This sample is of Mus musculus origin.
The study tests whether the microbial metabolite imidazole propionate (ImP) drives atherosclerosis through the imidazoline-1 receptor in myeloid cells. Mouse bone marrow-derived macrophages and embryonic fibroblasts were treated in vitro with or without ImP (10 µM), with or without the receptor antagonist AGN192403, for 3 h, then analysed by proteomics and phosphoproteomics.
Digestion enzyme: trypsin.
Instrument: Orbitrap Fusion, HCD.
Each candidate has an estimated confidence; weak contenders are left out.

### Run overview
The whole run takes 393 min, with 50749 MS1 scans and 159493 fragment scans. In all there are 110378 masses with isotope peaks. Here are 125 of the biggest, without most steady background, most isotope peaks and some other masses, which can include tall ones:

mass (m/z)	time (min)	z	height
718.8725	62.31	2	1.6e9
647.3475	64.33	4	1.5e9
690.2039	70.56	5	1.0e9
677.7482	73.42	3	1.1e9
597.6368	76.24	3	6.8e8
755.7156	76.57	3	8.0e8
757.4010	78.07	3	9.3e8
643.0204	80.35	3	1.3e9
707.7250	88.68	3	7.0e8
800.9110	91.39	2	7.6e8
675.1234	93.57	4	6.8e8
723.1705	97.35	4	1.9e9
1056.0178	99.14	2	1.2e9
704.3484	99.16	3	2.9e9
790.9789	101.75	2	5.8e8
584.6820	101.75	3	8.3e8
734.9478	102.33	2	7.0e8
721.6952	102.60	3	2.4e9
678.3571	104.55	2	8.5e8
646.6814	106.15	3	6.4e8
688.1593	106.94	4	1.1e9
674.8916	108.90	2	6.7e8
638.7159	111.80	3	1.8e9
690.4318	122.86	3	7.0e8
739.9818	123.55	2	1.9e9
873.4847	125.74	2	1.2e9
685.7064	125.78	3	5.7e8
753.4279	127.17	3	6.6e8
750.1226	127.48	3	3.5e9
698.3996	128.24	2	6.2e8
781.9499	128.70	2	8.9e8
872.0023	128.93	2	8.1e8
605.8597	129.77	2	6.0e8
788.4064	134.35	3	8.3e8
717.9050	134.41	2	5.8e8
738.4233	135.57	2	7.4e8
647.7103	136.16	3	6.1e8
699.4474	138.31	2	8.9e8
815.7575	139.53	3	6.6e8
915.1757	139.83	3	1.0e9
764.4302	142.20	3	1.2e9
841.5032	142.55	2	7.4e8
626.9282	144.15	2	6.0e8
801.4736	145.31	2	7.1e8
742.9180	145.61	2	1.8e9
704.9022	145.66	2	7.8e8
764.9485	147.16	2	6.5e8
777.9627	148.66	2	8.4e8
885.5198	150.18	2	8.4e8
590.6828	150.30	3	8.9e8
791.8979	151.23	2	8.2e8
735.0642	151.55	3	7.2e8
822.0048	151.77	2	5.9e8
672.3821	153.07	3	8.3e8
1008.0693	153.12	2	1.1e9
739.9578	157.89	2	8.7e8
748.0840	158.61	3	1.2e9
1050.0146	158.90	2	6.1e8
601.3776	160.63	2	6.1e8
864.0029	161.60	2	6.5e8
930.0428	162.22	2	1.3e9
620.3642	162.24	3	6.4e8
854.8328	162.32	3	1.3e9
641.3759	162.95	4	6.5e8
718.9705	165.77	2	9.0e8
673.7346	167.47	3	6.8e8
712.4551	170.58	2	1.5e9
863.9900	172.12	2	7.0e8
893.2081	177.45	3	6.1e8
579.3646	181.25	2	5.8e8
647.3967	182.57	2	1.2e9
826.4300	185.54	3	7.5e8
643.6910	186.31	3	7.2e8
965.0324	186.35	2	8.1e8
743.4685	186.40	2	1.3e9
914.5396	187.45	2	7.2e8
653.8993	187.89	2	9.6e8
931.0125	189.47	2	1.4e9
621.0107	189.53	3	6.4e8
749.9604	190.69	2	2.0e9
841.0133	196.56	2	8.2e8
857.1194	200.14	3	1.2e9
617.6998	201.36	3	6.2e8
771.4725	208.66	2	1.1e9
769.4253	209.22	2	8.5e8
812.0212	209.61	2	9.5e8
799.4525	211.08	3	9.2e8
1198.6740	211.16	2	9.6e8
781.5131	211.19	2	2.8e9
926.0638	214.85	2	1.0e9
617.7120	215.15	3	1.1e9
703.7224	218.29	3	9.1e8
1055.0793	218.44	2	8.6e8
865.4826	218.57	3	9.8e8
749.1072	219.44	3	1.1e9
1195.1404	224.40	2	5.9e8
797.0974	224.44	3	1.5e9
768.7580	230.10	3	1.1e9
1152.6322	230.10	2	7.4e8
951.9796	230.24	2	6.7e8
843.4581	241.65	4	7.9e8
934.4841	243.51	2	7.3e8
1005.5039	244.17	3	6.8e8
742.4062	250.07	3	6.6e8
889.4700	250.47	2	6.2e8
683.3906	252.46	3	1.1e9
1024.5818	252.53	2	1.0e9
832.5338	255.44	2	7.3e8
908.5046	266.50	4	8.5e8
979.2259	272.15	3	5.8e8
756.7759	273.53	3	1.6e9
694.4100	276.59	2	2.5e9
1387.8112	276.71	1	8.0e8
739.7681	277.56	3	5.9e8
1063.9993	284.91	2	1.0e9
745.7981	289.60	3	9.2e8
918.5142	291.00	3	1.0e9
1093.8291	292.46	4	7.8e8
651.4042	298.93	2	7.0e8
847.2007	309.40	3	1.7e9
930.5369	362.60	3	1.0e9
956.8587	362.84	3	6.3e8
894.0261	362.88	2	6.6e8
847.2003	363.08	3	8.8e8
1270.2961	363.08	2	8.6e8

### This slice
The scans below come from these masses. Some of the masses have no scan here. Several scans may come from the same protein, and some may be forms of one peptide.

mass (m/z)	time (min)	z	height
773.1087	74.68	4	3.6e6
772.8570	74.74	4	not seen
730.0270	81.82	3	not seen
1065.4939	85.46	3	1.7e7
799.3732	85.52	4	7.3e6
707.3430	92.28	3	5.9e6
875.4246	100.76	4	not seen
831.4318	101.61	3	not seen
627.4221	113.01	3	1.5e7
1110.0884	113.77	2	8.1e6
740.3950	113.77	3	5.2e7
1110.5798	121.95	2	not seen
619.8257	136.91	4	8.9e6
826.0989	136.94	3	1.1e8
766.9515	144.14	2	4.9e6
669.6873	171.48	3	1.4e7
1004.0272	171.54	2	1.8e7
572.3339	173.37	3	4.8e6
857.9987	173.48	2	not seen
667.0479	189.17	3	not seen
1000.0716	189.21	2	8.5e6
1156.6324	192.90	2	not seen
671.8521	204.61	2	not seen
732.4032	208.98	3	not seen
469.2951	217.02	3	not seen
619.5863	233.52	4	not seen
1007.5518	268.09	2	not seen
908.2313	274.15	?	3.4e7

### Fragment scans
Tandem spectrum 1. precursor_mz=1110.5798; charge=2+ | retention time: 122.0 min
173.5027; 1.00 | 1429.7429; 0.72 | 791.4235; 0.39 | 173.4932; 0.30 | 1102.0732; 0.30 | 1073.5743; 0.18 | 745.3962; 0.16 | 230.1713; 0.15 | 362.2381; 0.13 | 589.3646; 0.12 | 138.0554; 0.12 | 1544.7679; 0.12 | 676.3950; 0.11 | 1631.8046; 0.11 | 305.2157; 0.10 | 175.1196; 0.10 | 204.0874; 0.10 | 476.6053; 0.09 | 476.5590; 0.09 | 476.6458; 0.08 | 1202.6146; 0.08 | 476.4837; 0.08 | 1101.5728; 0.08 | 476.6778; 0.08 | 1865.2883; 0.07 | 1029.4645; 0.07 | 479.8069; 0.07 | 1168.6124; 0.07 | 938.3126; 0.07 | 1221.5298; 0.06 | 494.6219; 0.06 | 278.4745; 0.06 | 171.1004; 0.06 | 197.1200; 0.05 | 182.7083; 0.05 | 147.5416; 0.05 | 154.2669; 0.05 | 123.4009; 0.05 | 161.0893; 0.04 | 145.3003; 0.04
Candidates:
* (tmtpro)-GINSN(deam)NLESQLQATQAAR (0.90)
Source protein: Importin subunit alpha-1 (Kpna2, P52293)
Fragment annotation: 1429.74 y13, 791.42 b5, 1102.07 precursor-NH3++, 1073.57 y10, 745.40 y7, 362.24 b1, 589.36 b3, 1544.77 y14, 676.40 b4, 1631.80 y15, 305.22 whole tag, 175.12 y1, 1202.61 y11, 1101.57 precursor-H2O++

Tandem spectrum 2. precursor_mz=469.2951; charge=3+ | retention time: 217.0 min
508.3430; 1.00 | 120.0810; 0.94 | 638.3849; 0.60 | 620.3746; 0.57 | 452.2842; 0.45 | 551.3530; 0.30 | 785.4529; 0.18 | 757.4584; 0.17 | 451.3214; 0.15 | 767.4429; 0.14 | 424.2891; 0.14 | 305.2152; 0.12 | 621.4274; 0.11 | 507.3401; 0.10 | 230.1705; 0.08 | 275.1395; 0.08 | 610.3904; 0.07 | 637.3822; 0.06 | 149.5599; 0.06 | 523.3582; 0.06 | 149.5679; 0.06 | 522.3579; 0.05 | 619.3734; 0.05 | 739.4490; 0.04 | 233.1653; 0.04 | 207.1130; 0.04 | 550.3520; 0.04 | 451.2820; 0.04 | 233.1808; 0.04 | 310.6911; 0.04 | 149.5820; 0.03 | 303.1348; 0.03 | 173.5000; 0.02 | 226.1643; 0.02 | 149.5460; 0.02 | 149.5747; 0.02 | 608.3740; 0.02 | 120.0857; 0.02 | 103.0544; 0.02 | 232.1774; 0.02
Candidates:
* (tmtpro)-FVSFLGK(tmtpro) (0.95)
Source protein: Importin subunit alpha-1 (Kpna2, P52293)
Fragment annotation: 508.34 y2, 120.08 Imm-F, 638.38 b3, 620.37 b3-H2O, 452.28 b1, 551.35 b2, 785.45 b4, 757.46 a4, 451.32 y1, 767.44 b4-H2O, 424.29 a1, 305.22 whole tag, 621.43 y3, 610.39 a3, 523.36 a2, 226.16 y1++

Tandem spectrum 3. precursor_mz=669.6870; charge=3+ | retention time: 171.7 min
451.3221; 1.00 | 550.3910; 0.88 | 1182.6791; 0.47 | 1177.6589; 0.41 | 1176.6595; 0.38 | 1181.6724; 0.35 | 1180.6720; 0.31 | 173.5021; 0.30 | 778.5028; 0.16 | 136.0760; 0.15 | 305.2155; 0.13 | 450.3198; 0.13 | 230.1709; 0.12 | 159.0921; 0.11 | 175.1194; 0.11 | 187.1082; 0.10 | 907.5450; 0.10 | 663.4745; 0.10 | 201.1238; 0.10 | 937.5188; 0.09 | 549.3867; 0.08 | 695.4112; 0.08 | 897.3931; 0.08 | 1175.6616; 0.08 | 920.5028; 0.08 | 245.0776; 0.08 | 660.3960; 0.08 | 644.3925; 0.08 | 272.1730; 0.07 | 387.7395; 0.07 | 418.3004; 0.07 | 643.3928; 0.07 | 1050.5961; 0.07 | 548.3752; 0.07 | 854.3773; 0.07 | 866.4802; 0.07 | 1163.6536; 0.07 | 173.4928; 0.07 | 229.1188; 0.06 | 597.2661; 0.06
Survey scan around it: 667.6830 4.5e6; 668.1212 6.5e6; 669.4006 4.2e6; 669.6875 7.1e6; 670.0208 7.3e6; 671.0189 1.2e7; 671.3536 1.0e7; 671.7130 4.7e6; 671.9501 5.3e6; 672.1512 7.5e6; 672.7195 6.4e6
Candidates:
* NNQGTVNWSVEDIVK(tmtpro) (0.90)
Source protein: Importin subunit alpha-1 (Kpna2, P52293)
Fragment annotation: 451.32 y1, 550.39 y2, 778.50 y4, 305.22 whole tag, 159.09 Imm-W, 907.55 y5, 663.47 y3, 897.39 b8-NH3, 597.27 b6-NH3

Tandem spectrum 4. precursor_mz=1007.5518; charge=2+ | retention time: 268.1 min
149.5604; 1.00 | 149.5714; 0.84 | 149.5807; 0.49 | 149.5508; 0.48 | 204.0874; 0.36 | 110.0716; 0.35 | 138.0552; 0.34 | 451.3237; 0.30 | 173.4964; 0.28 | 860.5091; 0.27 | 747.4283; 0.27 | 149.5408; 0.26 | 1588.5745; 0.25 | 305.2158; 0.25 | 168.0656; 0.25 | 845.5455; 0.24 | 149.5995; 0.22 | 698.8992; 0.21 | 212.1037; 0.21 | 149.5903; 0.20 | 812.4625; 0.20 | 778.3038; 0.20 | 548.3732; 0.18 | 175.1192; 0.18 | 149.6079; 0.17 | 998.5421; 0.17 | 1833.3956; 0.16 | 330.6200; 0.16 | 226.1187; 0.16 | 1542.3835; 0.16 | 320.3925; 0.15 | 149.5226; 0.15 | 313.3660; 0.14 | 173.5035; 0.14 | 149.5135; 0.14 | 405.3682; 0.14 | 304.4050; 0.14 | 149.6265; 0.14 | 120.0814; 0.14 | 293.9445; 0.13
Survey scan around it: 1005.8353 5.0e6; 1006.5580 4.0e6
Candidates: no reliable match

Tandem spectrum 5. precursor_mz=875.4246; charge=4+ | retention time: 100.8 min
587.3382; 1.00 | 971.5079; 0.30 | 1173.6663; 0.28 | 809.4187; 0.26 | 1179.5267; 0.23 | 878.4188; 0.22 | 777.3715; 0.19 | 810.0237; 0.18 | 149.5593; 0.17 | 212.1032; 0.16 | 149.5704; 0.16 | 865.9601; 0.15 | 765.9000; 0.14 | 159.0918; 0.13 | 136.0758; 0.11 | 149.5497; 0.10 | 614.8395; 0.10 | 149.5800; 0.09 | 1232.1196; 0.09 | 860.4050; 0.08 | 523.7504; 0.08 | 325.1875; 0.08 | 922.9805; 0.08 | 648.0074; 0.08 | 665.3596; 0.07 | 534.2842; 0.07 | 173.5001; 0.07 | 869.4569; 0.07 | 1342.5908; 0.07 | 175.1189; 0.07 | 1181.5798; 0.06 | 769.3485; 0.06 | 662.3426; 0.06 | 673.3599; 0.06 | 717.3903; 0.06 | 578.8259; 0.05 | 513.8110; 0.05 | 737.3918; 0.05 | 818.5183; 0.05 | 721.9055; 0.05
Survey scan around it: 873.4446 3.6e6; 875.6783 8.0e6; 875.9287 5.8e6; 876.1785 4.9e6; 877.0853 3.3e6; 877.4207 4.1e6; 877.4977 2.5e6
Candidates:
* (tmtpro)-NDQDTWDYTNPNLSGQGDPGSNPNK(tmtpro)R (0.99)
Source protein: Heterogeneous nuclear ribonucleoprotein L (Hnrnpl, Q8R081)
Fragment annotation: 587.34 y8++, 971.51 y16++, 1173.67 y8, 809.42 y13++, 1179.53 b7, 878.42 b5, 777.37 b4, 212.10 NP internal, 865.96 y14++, 765.90 y12++, 159.09 Imm-W, 136.08 Imm-Y, 860.41 b5-H2O, 325.19 PNL internal, 922.98 y15++, 648.01 y16+++, 534.28 b2, 1342.59 b8, 175.12 y1, 662.34 b3, 673.36 y10++, 578.83 y8-NH3++, 737.39 y11++, 818.52 y4

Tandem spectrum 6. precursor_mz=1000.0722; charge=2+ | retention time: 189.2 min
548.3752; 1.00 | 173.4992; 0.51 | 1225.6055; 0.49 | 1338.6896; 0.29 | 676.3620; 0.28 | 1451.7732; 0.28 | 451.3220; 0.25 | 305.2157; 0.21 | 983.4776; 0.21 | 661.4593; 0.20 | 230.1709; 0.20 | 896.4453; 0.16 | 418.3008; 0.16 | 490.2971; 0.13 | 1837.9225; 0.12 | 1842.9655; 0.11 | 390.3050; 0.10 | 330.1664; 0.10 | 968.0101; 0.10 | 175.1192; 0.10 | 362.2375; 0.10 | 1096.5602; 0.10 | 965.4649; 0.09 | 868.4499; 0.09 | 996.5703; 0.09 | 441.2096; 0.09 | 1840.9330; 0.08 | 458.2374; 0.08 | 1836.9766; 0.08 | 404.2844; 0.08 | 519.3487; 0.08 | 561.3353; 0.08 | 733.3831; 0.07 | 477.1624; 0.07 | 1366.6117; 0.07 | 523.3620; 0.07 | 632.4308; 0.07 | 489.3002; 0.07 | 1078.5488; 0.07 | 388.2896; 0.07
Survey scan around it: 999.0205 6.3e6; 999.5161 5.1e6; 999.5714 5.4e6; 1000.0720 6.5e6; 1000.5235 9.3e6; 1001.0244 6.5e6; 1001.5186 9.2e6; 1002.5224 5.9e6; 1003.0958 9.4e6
Candidates:
* (tmtpro)-GQADGYSLEILPK(tmtpro) (0.99)
Source protein: Isoform 5 of Formin-1 (Fmn1, Q05860-5) (or a close relative)
Fragment annotation: 548.38 y2, 1225.61 b9, 1338.69 b10, 676.36 b4, 1451.77 b11, 451.32 y1, 305.22 whole tag, 983.48 b7, 661.46 y3, 896.45 b6, 490.30 b2, 330.17 SLE internal, 362.24 b1, 1096.56 b8, 965.46 b7-H2O, 868.45 a6, 561.34 b3, 733.38 b5, 1078.55 b8-H2O

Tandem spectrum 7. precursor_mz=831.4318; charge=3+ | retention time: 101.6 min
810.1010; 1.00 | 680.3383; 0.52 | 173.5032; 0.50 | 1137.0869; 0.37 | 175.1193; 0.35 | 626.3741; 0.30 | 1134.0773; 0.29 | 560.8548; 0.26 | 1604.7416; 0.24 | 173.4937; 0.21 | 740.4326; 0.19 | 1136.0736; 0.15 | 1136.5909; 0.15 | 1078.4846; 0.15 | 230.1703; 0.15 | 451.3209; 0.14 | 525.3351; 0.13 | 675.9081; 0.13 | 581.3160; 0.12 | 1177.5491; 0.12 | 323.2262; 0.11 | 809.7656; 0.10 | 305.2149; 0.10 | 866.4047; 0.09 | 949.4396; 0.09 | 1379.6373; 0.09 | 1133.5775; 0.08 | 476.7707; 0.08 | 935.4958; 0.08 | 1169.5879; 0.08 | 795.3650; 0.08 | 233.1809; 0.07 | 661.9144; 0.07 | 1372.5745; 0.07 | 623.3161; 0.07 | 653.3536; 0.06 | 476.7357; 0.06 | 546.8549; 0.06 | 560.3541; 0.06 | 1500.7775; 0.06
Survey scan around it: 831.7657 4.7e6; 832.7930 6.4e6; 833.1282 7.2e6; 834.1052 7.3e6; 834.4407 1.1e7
Candidates:
* (tmtpro)-SK(tmtpro)PGAAMVEM(ox)ADGYAVDR (0.99)
Source protein: Heterogeneous nuclear ribonucleoprotein L (Hnrnpl, Q8R081)
Fragment annotation: 810.10 precursor-CH4SO+++, 680.34 y6, 175.12 y1, 626.37 b7++, 560.85 b6++, 1604.74 y16-CH4SO, 740.43 b9++, 1078.48 y10-CH4SO, 525.34 b5++, 675.91 b8++, 1177.55 y11-CH4SO, 305.21 whole tag, 866.40 y8, 949.44 y9-CH4SO, 1379.64 y13-CH4SO, 935.50 b13++, 795.37 y7, 623.32 y5

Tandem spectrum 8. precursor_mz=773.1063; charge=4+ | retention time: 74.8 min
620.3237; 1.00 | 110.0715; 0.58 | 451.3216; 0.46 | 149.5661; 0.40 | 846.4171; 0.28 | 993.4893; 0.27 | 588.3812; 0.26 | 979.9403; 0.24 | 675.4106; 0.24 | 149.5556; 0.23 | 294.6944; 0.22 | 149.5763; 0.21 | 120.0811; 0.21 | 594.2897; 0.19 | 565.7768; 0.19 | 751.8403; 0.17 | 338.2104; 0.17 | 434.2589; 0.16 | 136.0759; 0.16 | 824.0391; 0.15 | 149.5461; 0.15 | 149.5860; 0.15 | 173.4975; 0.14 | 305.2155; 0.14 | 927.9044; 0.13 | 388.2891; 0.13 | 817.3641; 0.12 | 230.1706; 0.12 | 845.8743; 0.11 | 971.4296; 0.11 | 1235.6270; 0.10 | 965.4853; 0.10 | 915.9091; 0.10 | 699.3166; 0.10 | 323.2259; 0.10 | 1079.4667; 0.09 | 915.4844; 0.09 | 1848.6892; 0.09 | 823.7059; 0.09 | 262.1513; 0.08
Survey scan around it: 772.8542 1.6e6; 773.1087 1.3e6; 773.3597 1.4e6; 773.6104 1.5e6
Candidates:
* (tmtpro)-EADPEFHGADEMGYSTDQESHK(tmtpro) isolated at M+1 (0.99)
Source protein: Isoform 5 of Formin-1 (Fmn1, Q05860-5)
Fragment annotation: 620.32 b3, 110.07 Imm-H, 451.32 y1, 846.42 b5, 993.49 b6, 588.38 y2, 979.94 y15++, 675.41 y3, 294.69 y2++, 120.08 Imm-F, 594.29 b8++, 565.78 b7++, 751.84 b11++, 338.21 y3++, 434.26 b1, 136.08 Imm-Y, 824.04 y19+++ iso1, 305.22 whole tag, 817.36 b12++, 845.87 b13++, 971.43 y15-NH3++, 1235.63 y8, 915.91 y13++, 699.32 y16+++, 915.48 y5-NH3, 823.71 y19+++

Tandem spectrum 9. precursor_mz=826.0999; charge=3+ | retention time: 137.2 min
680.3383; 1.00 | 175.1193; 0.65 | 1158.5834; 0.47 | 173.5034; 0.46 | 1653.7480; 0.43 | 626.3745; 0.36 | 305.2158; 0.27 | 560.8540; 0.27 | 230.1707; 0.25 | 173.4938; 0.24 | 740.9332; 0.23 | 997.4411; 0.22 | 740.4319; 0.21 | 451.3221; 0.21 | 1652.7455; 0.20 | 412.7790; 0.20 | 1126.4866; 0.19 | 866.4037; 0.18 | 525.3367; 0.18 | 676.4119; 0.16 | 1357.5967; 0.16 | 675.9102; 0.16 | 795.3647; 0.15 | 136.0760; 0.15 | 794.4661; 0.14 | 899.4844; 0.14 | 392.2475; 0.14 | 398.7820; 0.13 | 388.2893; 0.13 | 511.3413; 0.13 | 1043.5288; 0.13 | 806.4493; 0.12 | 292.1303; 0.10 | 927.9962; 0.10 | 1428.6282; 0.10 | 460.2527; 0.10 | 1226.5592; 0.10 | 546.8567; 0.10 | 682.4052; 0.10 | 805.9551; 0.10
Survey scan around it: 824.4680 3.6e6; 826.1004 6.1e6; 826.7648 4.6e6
Compared with scan 7, this peptide measures about 16.00 Da lighter. The peaks in common include that scan's b6++, b7++, b8++, b9++, y1, y6, y7 and y8.
Candidates:
* (tmtpro)-SK(tmtpro)PGAAMVEMADGYAVDR (0.99)
Source protein: Heterogeneous nuclear ribonucleoprotein L (Hnrnpl, Q8R081)
Fragment annotation: 680.34 y6, 175.12 y1, 626.37 b7++, 305.22 whole tag, 560.85 b6++, 740.93 b9++ iso1, 997.44 y9, 740.43 b9++, 1652.75 y16, 412.78 b2++, 1126.49 y10, 866.40 y8, 525.34 b5++, 676.41 b8++ iso1, 675.91 b8++, 795.36 y7, 136.08 Imm-Y, 392.25 b1, 806.45 b10++ iso1, 292.13 GYA internal, 460.25 y4, 805.96 b10++

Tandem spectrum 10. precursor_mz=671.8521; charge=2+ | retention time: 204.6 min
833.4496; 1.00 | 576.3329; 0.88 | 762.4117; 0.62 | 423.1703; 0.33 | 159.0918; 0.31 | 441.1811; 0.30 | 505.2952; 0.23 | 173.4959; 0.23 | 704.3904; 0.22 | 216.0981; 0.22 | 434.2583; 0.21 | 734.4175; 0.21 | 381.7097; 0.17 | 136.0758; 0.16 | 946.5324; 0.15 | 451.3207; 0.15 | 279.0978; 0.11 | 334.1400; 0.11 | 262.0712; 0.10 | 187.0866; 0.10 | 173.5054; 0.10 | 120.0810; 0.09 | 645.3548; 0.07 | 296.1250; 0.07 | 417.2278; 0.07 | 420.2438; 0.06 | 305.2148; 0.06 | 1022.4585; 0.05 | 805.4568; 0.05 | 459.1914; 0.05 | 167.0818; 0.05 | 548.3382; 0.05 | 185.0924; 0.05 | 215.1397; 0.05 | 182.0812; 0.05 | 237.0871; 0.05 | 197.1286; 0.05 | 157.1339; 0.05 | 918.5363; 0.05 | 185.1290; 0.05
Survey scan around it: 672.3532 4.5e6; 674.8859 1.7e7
Candidates:
* (tmtpro)-EAAWAITNY (0.99)
Source protein: Importin subunit alpha-1 (Kpna2, P52293)
Fragment annotation: 833.45 b5, 576.33 b3, 762.41 b4, 159.09 Imm-W, 505.30 b2, 216.10 TN internal, 434.26 b1, 734.42 a4, 136.08 Imm-Y, 946.53 b6, 279.10 y2-NH3, 296.13 y2, 305.21 whole tag, 805.46 a5, 548.34 a3, 215.14 IT internal, 182.08 y1, 197.13 IT-H2O internal, 157.13 AI-CO internal, 918.54 a6, 185.13 AI internal

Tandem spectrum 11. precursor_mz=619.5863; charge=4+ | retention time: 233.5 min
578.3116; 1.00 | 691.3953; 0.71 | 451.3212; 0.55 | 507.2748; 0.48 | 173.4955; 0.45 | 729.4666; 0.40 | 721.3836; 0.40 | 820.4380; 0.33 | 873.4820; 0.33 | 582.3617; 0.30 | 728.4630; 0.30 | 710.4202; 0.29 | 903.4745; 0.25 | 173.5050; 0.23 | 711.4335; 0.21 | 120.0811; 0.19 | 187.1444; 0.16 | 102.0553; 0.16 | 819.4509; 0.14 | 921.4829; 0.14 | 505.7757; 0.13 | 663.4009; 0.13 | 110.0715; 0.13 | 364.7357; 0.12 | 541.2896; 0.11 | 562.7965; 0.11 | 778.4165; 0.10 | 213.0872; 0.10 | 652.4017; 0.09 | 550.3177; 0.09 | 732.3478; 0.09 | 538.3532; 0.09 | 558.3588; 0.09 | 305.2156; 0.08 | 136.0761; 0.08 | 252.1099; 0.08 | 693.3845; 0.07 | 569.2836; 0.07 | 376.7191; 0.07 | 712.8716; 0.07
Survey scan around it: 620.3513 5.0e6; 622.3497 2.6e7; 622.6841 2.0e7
Candidates:
* (tmtpro)-SDALETLGFLNHYQMK(tmtpro) (0.99)
Source protein: Heterogeneous nuclear ribonucleoprotein L (Hnrnpl, Q8R081)
Fragment annotation: 578.31 b3, 691.40 b4, 451.32 y1, 507.27 b2, 721.38 y9++, 820.44 b5, 873.48 y4, 582.36 y2, 710.42 y3, 903.47 b6-H2O, 120.08 Imm-F, 102.06 Imm-E, 819.45 y11-H2O++, 921.48 b6, 505.78 y5++, 663.40 a4, 110.07 Imm-H, 562.80 y6++, 550.32 a3, 305.22 whole tag, 136.08 Imm-Y, 252.11 NH internal, 712.87 y9-NH3++

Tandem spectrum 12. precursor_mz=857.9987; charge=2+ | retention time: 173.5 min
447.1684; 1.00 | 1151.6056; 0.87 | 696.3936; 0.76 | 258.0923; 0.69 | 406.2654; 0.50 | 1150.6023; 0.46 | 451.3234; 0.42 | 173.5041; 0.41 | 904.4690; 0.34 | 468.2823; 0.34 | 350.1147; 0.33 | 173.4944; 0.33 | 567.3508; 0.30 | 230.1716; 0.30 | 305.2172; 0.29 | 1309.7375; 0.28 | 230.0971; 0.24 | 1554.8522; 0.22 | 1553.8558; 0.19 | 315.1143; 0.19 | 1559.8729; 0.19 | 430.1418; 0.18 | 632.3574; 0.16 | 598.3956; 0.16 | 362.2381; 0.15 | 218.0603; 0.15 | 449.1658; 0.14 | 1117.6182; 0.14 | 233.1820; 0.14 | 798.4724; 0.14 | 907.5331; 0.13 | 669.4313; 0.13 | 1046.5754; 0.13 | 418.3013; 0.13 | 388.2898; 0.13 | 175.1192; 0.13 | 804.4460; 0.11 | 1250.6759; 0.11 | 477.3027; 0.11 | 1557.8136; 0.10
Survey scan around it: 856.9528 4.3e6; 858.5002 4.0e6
Candidates:
* (tmtpro)-TPETALEAFK(tmtpro) (0.99)
Source protein: Isoform 5 of Formin-1 (Fmn1, Q05860-5)
Fragment annotation: 406.27 b1, 451.32 y1, 305.22 whole tag, 1309.74 y9, 632.36 b3, 598.40 y2, 1117.62 b8, 798.47 y4, 669.43 y3, 1046.58 b7, 804.45 b5

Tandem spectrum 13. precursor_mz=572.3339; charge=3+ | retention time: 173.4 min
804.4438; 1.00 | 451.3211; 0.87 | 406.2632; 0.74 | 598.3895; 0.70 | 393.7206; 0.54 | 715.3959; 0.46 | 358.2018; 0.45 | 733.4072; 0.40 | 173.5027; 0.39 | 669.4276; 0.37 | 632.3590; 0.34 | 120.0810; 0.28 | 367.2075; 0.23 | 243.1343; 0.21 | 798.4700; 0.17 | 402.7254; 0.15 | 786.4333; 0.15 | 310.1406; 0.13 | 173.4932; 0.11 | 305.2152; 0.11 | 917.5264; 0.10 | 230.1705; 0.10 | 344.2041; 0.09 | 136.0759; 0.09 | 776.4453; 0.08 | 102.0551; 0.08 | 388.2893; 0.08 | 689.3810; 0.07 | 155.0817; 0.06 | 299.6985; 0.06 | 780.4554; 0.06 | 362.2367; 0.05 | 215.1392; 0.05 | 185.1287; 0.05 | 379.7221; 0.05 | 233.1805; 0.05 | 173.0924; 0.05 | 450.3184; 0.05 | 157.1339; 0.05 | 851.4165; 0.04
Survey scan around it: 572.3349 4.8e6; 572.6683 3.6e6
Same neutral mass as scan 12, in a different charge state and at about the same time. The peaks in common include that scan's b1, b3, b5, y1, y2, y3 and y4.
Candidates:
* (tmtpro)-TPETALEAFK(tmtpro) (0.99)
Source protein: Isoform 5 of Formin-1 (Fmn1, Q05860-5)
Fragment annotation: 804.44 b5, 451.32 y1, 406.26 b1, 598.39 y2, 715.40 b4-H2O, 733.41 b4, 669.43 y3, 632.36 b3, 120.08 Imm-F, 243.13 LE internal, 798.47 y4, 786.43 b5-H2O, 305.22 whole tag, 917.53 b6, 776.45 a5, 102.06 Imm-E, 155.08 TA-H2O internal, 299.70 y2++, 780.46 y4-H2O, 215.14 LE-CO internal, 185.13 AL internal, 173.09 TA internal, 157.13 AL-CO internal

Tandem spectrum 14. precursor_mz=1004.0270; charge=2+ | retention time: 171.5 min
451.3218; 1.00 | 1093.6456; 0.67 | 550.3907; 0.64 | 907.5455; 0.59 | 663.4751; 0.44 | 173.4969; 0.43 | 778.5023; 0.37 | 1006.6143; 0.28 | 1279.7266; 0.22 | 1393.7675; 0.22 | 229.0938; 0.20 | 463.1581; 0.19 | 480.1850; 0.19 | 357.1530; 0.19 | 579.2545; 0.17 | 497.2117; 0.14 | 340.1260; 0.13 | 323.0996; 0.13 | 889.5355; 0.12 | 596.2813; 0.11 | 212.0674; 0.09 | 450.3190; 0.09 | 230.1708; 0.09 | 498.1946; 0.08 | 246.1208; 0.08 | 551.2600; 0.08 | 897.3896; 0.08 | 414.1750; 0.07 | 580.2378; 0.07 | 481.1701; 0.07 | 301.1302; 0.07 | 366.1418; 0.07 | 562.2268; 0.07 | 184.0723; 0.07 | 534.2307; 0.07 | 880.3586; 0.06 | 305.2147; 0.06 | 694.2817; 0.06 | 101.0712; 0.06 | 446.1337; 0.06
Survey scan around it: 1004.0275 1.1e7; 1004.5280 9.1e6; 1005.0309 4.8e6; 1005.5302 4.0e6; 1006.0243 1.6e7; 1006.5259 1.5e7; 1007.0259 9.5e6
Same neutral mass as scan 3, at another charge and at about the same time. The peaks in common include that scan's y1, y2, y3, y4 and y5.
Candidates:
* NNQGTVNWSVEDIVK(tmtpro) (0.99)
Source protein: Importin subunit alpha-1 (Kpna2, P52293)
Fragment annotation: 451.32 y1, 1093.65 y7, 550.39 y2, 907.55 y5, 663.48 y3, 778.50 y4, 1006.61 y6, 1279.73 y8, 1393.77 y9, 229.09 b2, 357.15 b3, 497.21 b5-H2O, 340.13 b3-NH3, 889.54 y5-H2O, 596.28 b6-H2O, 212.07 b2-NH3, 498.19 b5-NH3, 897.39 b8-NH3, 414.18 b4, 301.13 NW internal, 305.21 whole tag, 101.07 Imm-Q

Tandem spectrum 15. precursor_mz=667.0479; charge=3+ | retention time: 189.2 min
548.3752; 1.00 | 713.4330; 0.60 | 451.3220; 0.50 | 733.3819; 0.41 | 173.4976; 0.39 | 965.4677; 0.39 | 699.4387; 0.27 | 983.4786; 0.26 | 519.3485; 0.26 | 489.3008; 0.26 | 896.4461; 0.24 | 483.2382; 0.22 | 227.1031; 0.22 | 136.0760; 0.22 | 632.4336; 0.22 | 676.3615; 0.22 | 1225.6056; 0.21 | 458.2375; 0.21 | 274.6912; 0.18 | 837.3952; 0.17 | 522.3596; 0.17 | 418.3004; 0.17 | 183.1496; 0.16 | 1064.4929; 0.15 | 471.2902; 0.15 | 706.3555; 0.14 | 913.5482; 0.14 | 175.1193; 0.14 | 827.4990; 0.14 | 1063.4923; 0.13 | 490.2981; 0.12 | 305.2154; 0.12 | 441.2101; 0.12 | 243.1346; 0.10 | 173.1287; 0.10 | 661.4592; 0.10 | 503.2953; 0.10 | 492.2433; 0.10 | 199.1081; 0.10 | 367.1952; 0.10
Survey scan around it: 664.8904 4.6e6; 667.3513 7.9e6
Same neutral mass as scan 6, in a different charge state and at about the same time. Recurring here: scan 6's b4, b5, b6, b7, b9, y1, y2 and y3.
Candidates:
* (tmtpro)-GQADGYSLEILPK(tmtpro) (0.99)
Source protein: Isoform 5 of Formin-1 (Fmn1, Q05860-5) (or a close relative)
Fragment annotation: 548.38 y2, 451.32 y1, 733.38 b5, 965.47 b7-H2O, 983.48 b7, 896.45 b6, 136.08 Imm-Y, 676.36 b4, 1225.61 b9, 274.69 y2++, 490.30 b2, 305.22 whole tag, 243.13 LE internal, 661.46 y3

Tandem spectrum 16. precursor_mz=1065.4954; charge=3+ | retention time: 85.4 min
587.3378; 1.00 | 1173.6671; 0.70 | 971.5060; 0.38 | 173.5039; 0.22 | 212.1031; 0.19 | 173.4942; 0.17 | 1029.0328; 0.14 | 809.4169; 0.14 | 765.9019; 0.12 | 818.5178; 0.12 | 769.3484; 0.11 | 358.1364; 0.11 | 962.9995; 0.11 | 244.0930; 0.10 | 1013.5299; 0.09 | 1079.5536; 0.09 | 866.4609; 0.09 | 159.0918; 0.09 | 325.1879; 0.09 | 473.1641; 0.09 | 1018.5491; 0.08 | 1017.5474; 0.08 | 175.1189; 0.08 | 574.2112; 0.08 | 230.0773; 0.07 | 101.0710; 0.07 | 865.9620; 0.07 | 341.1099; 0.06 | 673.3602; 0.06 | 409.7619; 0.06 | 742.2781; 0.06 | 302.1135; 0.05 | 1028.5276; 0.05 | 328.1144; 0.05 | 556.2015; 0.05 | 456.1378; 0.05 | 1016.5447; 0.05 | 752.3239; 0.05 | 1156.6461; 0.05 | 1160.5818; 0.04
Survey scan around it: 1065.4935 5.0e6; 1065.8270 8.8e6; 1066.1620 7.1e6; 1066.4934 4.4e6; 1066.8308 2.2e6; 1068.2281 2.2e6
Compared with scan 5, the neutral mass is about 304.20 Da lighter. The peaks in common include that scan's y4, y8, y8++, y10++, y12++, y13++, y14++ and y16++. Moved by the same mass: that scan's b2 to 230.08, b3 to 358.14, b4 to 473.16, b5 to 574.21.
Candidates:
* NDQDTWDYTNPNLSGQGDPGSNPNK(tmtpro)R (0.99)
Source protein: Heterogeneous nuclear ribonucleoprotein L (Hnrnpl, Q8R081)
Fragment annotation: 587.34 y8++, 1173.67 y8, 971.51 y16++, 212.10 NP internal, 809.42 y13++, 765.90 y12++, 818.52 y4, 358.14 b3, 963.00 y16-NH3++, 244.09 DQ internal, 866.46 y14++ iso1, 159.09 Imm-W, 325.19 PNL internal, 473.16 b4, 175.12 y1, 574.21 b5, 230.08 b2, 101.07 Imm-Q, 865.96 y14++, 341.11 b3-NH3, 673.36 y10++, 409.76 y4++, 742.28 b6-H2O, 302.11 WD internal, 1028.53 y17++, 556.20 b5-H2O, 456.14 b4-NH3, 1156.65 y8-NH3, 1160.58 y19++

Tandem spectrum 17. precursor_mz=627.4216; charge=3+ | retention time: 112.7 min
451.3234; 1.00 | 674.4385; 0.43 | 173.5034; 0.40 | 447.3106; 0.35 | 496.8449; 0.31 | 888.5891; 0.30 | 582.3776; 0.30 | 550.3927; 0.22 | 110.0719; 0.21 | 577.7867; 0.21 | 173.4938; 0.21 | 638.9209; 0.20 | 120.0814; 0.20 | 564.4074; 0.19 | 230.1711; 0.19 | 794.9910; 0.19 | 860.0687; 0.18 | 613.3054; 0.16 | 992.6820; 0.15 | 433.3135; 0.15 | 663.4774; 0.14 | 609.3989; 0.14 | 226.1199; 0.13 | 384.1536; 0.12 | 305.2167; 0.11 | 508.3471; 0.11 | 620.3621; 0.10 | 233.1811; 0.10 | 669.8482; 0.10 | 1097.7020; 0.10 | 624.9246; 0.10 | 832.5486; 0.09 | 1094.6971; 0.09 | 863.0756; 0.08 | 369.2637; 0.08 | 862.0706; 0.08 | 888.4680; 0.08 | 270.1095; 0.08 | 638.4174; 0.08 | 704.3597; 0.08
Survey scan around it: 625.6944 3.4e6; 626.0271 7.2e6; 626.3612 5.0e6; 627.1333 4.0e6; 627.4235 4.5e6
Candidates:
* (tmtpro)-K(tmtpro)GVVPQLVK(tmtpro) (0.99)
Source protein: Importin subunit alpha-1 (Kpna2, P52293)
Fragment annotation: 451.32 y1, 447.31 b3++, 496.84 b4++, 888.59 y5, 550.39 y2, 992.68 b4, 433.31 y1-H2O, 663.48 y3, 609.40 b6++, 305.22 whole tag, 369.26 b1++

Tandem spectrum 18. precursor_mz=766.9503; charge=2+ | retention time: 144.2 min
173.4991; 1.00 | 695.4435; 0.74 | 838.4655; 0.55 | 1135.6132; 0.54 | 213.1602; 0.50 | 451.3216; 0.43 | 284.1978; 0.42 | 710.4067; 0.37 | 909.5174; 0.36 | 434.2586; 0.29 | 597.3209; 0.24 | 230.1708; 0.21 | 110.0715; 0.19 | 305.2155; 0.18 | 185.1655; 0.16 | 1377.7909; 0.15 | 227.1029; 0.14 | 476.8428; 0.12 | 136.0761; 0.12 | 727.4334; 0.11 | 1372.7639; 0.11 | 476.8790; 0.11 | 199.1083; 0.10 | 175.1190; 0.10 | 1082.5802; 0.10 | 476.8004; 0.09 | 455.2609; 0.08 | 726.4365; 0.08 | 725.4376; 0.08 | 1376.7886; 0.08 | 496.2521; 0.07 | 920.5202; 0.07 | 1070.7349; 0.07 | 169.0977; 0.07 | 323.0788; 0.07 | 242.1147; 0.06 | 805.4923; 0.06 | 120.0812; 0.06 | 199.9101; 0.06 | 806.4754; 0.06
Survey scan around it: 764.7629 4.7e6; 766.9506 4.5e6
Candidates:
* (tmtpro)-EYLQPFK(tmtpro) (0.70)
Source protein: Isoform 5 of Formin-1 (Fmn1, Q05860-5) (or a close relative), if the peptide is right
Fragment annotation: 695.44 y3, 838.47 b4, 451.32 y1, 710.41 b3, 434.26 b1, 597.32 b2, 305.22 whole tag, 136.08 Imm-Y, 1082.58 b6, 805.49 y4-H2O, 120.08 Imm-F, 806.48 y4-NH3

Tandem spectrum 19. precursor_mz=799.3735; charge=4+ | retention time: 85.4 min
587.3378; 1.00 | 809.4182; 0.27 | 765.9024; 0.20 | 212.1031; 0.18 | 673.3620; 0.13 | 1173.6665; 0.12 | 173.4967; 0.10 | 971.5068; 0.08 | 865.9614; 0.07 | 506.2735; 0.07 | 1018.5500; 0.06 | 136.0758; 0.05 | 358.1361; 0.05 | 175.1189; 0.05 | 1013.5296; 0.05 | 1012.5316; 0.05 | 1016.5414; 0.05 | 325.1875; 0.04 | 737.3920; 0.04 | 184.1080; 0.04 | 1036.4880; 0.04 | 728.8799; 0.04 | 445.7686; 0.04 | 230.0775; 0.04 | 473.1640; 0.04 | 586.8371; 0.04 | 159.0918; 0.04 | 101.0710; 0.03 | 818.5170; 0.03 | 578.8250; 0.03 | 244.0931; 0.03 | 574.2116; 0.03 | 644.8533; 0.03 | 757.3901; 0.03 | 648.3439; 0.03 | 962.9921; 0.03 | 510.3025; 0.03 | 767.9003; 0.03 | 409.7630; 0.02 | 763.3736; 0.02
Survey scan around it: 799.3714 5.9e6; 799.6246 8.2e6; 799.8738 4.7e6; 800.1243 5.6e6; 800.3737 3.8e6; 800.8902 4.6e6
Same neutral mass as scan 16, in a different charge state and at about the same time. Recurring here: that scan's y4++, y8, y8++, y10++, y12++, y13++, y14++ and y16++.
Candidates:
* NDQDTWDYTNPNLSGQGDPGSNPNK(tmtpro)R (0.99)
Source protein: Heterogeneous nuclear ribonucleoprotein L (Hnrnpl, Q8R081)
Fragment annotation: 587.34 y8++, 809.42 y13++, 765.90 y12++, 212.10 NP internal, 673.36 y10++, 1173.67 y8, 971.51 y16++, 865.96 y14++, 136.08 Imm-Y, 358.14 b3, 175.12 y1, 325.19 PNL internal, 737.39 y11++, 184.11 NP-CO internal, 728.88 y11-NH3++, 230.08 b2, 473.16 b4, 159.09 Imm-W, 101.07 Imm-Q, 818.52 y4, 578.83 y8-NH3++, 244.09 DQ internal, 574.21 b5, 644.85 y9++, 757.39 y12-NH3++, 962.99 y16-NH3++, 510.30 y6++, 409.76 y4++

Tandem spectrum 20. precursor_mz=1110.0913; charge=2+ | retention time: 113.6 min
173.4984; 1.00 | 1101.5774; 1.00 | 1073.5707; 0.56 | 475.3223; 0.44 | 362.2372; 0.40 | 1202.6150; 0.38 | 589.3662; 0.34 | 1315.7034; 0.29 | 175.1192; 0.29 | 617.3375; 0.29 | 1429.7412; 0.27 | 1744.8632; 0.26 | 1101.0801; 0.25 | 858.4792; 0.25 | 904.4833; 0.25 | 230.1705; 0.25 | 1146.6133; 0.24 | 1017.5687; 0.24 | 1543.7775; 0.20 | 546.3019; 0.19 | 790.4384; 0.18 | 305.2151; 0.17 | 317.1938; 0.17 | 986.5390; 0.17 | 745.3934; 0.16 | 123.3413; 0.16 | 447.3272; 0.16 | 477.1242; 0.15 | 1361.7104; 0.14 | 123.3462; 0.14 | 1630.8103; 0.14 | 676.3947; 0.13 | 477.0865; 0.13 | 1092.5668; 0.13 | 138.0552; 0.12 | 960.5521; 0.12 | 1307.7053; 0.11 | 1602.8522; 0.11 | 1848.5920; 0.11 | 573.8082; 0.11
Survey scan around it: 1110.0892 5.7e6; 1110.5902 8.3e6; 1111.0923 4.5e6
Relative to scan 1, this peptide measures about 0.98 Da lighter. The peaks in common include that scan's b1, b3, b4, y1, y7, y10, y11 and y13. Shifted by that mass: scan 1's b5 to 790.44, y14 to 1543.78, y15 to 1630.81.
Candidates:
* (tmtpro)-GINSNNLESQLQATQAAR (0.99)
Source protein: Importin subunit alpha-1 (Kpna2, P52293)
Fragment annotation: 1101.58 precursor-NH3++, 1073.57 y10, 475.32 b2, 362.24 b1, 1202.62 y11, 589.37 b3, 1315.70 y12, 175.12 y1, 617.34 y6, 1429.74 y13, 1744.86 y16, 1101.08 precursor-H2O++, 858.48 y8, 904.48 b6, 1146.61 b8, 1017.57 b7, 1543.78 y14, 546.30 y5, 790.44 b5, 305.22 whole tag, 317.19 y3, 986.54 y9, 745.39 y7, 447.33 a2, 1361.71 b10, 1630.81 y15, 676.39 b4, 1602.85 b12

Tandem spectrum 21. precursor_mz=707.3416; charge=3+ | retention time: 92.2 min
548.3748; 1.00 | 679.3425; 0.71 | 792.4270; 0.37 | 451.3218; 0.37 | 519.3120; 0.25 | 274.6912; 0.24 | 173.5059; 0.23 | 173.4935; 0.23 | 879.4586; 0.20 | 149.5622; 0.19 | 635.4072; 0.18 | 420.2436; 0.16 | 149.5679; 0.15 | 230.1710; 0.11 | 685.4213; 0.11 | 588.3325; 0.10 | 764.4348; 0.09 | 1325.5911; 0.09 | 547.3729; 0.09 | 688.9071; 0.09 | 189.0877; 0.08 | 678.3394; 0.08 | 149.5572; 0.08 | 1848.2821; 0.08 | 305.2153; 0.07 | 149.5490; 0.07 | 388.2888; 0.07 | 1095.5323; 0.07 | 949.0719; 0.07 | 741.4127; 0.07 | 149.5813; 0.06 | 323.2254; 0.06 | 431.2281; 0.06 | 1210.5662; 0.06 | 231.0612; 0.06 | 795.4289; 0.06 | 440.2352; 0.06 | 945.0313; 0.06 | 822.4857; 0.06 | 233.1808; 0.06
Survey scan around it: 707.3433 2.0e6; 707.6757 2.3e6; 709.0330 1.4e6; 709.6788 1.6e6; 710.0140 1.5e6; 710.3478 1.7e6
Candidates:
* (tmtpro)-DVC(cam)ISTDDDC(cam)SPK(tmtpro) (0.99)
Source protein: Isoform 5 of Formin-1 (Fmn1, Q05860-5) (or a close relative)
Fragment annotation: 548.37 y2, 679.34 b3, 792.43 b4, 451.32 y1, 519.31 b2, 274.69 y2++, 879.46 b5, 635.41 y3, 420.24 b1, 764.43 a4, 1325.59 b9, 189.09 ST internal, 305.22 whole tag, 1095.53 b7, 1210.57 b8, 231.06 DD internal

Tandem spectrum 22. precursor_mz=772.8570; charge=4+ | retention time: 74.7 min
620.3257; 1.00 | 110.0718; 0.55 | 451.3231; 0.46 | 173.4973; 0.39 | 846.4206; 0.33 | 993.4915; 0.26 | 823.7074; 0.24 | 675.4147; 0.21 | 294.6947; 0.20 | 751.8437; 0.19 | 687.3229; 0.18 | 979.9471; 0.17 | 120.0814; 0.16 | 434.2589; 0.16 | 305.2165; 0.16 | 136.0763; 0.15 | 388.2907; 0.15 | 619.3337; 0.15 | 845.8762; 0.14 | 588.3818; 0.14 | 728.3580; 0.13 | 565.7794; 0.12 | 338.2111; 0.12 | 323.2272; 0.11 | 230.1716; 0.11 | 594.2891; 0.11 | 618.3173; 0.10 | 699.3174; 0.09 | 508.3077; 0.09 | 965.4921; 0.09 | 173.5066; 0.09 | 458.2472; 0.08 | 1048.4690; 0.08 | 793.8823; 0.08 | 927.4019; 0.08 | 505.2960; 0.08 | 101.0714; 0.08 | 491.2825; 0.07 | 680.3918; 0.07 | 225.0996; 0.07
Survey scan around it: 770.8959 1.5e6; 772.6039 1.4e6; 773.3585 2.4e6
Candidates:
* (tmtpro)-EADPEFHGADEMGYSTDQESHK(tmtpro) (0.99)
Source protein: Isoform 5 of Formin-1 (Fmn1, Q05860-5)
Fragment annotation: 620.33 b3, 110.07 Imm-H, 451.32 y1, 846.42 b5, 993.49 b6, 823.71 y19+++, 675.41 y3, 294.69 y2++, 751.84 b11++, 687.32 b10++, 979.95 y15++, 120.08 Imm-F, 434.26 b1, 305.22 whole tag, 136.08 Imm-Y, 845.88 b13++, 588.38 y2, 728.36 y10++, 565.78 b7++, 338.21 y3++, 594.29 b8++, 618.32 y8++, 699.32 y16+++, 965.49 a6, 458.25 y5-NH3++, 1048.47 y16++, 793.88 y11++, 927.40 b14++, 505.30 b2, 101.07 Imm-Q, 225.10 SH internal

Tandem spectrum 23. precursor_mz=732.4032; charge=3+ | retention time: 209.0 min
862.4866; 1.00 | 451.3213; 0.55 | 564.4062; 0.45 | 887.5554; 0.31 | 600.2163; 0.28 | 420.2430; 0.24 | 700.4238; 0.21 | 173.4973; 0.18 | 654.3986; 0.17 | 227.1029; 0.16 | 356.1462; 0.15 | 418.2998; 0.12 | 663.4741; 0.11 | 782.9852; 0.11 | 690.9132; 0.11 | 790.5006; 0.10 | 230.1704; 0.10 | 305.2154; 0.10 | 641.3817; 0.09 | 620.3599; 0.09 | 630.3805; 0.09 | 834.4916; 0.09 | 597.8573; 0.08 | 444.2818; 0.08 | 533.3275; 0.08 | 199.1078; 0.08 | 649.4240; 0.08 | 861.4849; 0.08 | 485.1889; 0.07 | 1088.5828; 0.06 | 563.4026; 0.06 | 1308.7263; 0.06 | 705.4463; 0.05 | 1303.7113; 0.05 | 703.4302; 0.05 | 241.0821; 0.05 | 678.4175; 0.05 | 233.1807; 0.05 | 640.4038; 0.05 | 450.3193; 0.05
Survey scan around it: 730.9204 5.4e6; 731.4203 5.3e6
Candidates:
* (tmtpro)-LDSLEPEEEDAVLK(tmtpro) (0.99)
Source protein: Isoform 5 of Formin-1 (Fmn1, Q05860-5)
Fragment annotation: 862.49 b5, 451.32 y1, 564.41 y2, 600.22 PEEED internal, 227.10 EP internal, 356.15 EPE internal, 418.30 b1, 663.47 y3, 305.22 whole tag, 620.36 b3, 834.49 a5, 533.33 b2, 199.11 EP-CO internal, 485.19 EPEE internal, 1088.58 b7

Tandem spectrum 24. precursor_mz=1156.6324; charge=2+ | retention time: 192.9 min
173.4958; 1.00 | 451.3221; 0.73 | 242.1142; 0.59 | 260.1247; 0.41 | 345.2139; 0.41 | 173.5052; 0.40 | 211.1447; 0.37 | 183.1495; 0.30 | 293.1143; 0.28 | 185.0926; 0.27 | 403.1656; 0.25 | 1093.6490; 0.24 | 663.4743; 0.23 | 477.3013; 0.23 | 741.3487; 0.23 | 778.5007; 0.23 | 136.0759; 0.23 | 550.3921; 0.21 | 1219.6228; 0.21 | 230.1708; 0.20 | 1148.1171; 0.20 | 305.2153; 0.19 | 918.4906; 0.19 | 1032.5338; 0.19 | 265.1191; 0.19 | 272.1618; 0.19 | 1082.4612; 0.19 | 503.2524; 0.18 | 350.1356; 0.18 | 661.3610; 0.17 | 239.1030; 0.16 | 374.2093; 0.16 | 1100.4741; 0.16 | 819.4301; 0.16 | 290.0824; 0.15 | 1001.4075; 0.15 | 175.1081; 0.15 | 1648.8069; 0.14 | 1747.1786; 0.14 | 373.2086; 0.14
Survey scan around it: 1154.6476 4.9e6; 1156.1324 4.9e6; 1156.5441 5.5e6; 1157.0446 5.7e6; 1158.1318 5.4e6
Candidates:
* (tmtpro)-NNQGTVNWSVEDIVK(tmtpro) isolated at M+1 (0.99)
Source protein: Importin subunit alpha-1 (Kpna2, P52293)
Fragment annotation: 451.32 y1, 1093.65 y7, 663.47 y3, 778.50 y4, 550.39 y2, 305.22 whole tag, 918.49 b6, 1032.53 b7, 661.36 b3, 819.43 b5, 1648.81 b12

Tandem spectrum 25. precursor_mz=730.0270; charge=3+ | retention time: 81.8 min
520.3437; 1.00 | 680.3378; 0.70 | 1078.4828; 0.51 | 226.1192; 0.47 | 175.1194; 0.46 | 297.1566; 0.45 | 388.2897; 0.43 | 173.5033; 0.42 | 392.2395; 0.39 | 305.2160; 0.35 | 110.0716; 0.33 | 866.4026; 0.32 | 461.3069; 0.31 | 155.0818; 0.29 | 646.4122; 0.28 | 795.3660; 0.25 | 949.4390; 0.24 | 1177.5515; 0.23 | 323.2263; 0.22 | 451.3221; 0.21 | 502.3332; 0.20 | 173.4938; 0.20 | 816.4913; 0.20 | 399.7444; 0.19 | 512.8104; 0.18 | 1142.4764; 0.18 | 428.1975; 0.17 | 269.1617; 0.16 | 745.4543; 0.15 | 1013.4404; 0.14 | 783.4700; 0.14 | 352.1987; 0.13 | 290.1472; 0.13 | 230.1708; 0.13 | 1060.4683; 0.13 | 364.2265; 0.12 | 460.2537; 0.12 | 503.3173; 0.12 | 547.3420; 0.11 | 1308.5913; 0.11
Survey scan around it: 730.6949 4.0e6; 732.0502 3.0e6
Compared with scan 7, this peptide measures about 304.21 Da lighter. Shared peaks include scan 7's y1, y6, y7 and y8.
Candidates:
* SK(tmtpro)PGAAMVEM(ox)ADGYAVDR (0.98)
Source protein: Heterogeneous nuclear ribonucleoprotein L (Hnrnpl, Q8R081)
Fragment annotation: 520.34 b2, 680.34 y6, 1078.48 y10-CH4SO, 226.12 PGA internal, 175.12 y1, 297.16 PGAA internal, 305.22 whole tag, 866.40 y8, 795.37 y7, 949.44 y9-CH4SO, 1177.55 y11-CH4SO, 502.33 b2-H2O, 816.49 b6, 399.74 b6-H2O++, 1142.48 y10, 428.20 PGAAM internal, 745.45 b5, 1013.44 y9, 290.15 y2, 364.23 b5-H2O++, 460.25 y4, 503.32 b2-NH3, 1308.59 y12-CH4SO

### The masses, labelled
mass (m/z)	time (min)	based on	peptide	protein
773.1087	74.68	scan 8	(tmtpro)-EADPEFHGADEMGYSTDQESHK(tmtpro) isolated at M+1	Fmn1
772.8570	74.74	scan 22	(tmtpro)-EADPEFHGADEMGYSTDQESHK(tmtpro)	Fmn1
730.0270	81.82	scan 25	SK(tmtpro)PGAAMVEM(ox)ADGYAVDR	Hnrnpl
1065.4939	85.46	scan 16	NDQDTWDYTNPNLSGQGDPGSNPNK(tmtpro)R	Hnrnpl
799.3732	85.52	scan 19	NDQDTWDYTNPNLSGQGDPGSNPNK(tmtpro)R	Hnrnpl
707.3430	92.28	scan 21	(tmtpro)-DVC(cam)ISTDDDC(cam)SPK(tmtpro)	Fmn1 (or a close relative)
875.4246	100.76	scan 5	(tmtpro)-NDQDTWDYTNPNLSGQGDPGSNPNK(tmtpro)R	Hnrnpl
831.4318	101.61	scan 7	(tmtpro)-SK(tmtpro)PGAAMVEM(ox)ADGYAVDR	Hnrnpl
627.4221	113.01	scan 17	(tmtpro)-K(tmtpro)GVVPQLVK(tmtpro)	Kpna2
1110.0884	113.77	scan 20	(tmtpro)-GINSNNLESQLQATQAAR	Kpna2
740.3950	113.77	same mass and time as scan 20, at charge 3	(tmtpro)-GINSNNLESQLQATQAAR	Kpna2
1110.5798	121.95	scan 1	(tmtpro)-GINSN(deam)NLESQLQATQAAR	Kpna2
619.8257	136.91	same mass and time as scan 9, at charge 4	(tmtpro)-SK(tmtpro)PGAAMVEMADGYAVDR	Hnrnpl
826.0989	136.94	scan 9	(tmtpro)-SK(tmtpro)PGAAMVEMADGYAVDR	Hnrnpl
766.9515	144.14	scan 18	(tmtpro)-EYLQPFK(tmtpro) (uncertain)	Fmn1 (or a close relative), if the peptide is right
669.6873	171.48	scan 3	NNQGTVNWSVEDIVK(tmtpro)	Kpna2
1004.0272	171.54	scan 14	NNQGTVNWSVEDIVK(tmtpro)	Kpna2
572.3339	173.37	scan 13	(tmtpro)-TPETALEAFK(tmtpro)	Fmn1
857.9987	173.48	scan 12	(tmtpro)-TPETALEAFK(tmtpro)	Fmn1
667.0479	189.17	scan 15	(tmtpro)-GQADGYSLEILPK(tmtpro)	Fmn1 (or a close relative)
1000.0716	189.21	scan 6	(tmtpro)-GQADGYSLEILPK(tmtpro)	Fmn1 (or a close relative)
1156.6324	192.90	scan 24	(tmtpro)-NNQGTVNWSVEDIVK(tmtpro) isolated at M+1	Kpna2
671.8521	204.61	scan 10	(tmtpro)-EAAWAITNY	Kpna2
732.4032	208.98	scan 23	(tmtpro)-LDSLEPEEEDAVLK(tmtpro)	Fmn1
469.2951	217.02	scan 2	(tmtpro)-FVSFLGK(tmtpro)	Kpna2
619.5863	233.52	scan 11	(tmtpro)-SDALETLGFLNHYQMK(tmtpro)	Hnrnpl
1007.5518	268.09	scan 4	unknown	-
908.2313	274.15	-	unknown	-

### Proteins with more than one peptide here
- Scans 1, 2, 3, 10, 14, 17, 20 and 24: 5 peptides of Importin subunit alpha-1 (Kpna2, P52293). These scans cover residues 69-101, 124-130, 292-300 and 396-404 of its 529 residues.
- Scans 5, 7, 9, 11, 16, 19 and 25: 3 peptides of Heterogeneous nuclear ribonucleoprotein L (Hnrnpl, Q8R081). These scans cover residues 275-300, 414-431 and 550-565 of its 586 residues.
- Scans 6, 8, 12, 13, 15, 21, 22 and 23: 5 peptides of Isoform 5 of Formin-1 (Fmn1, Q05860-5). These scans cover residues 45-58, 359-380, 396-405, 561-573 and 984-996 of its 1204 residues. 2 of the peptides could also come from a close relative. Scan 18 may belong here too.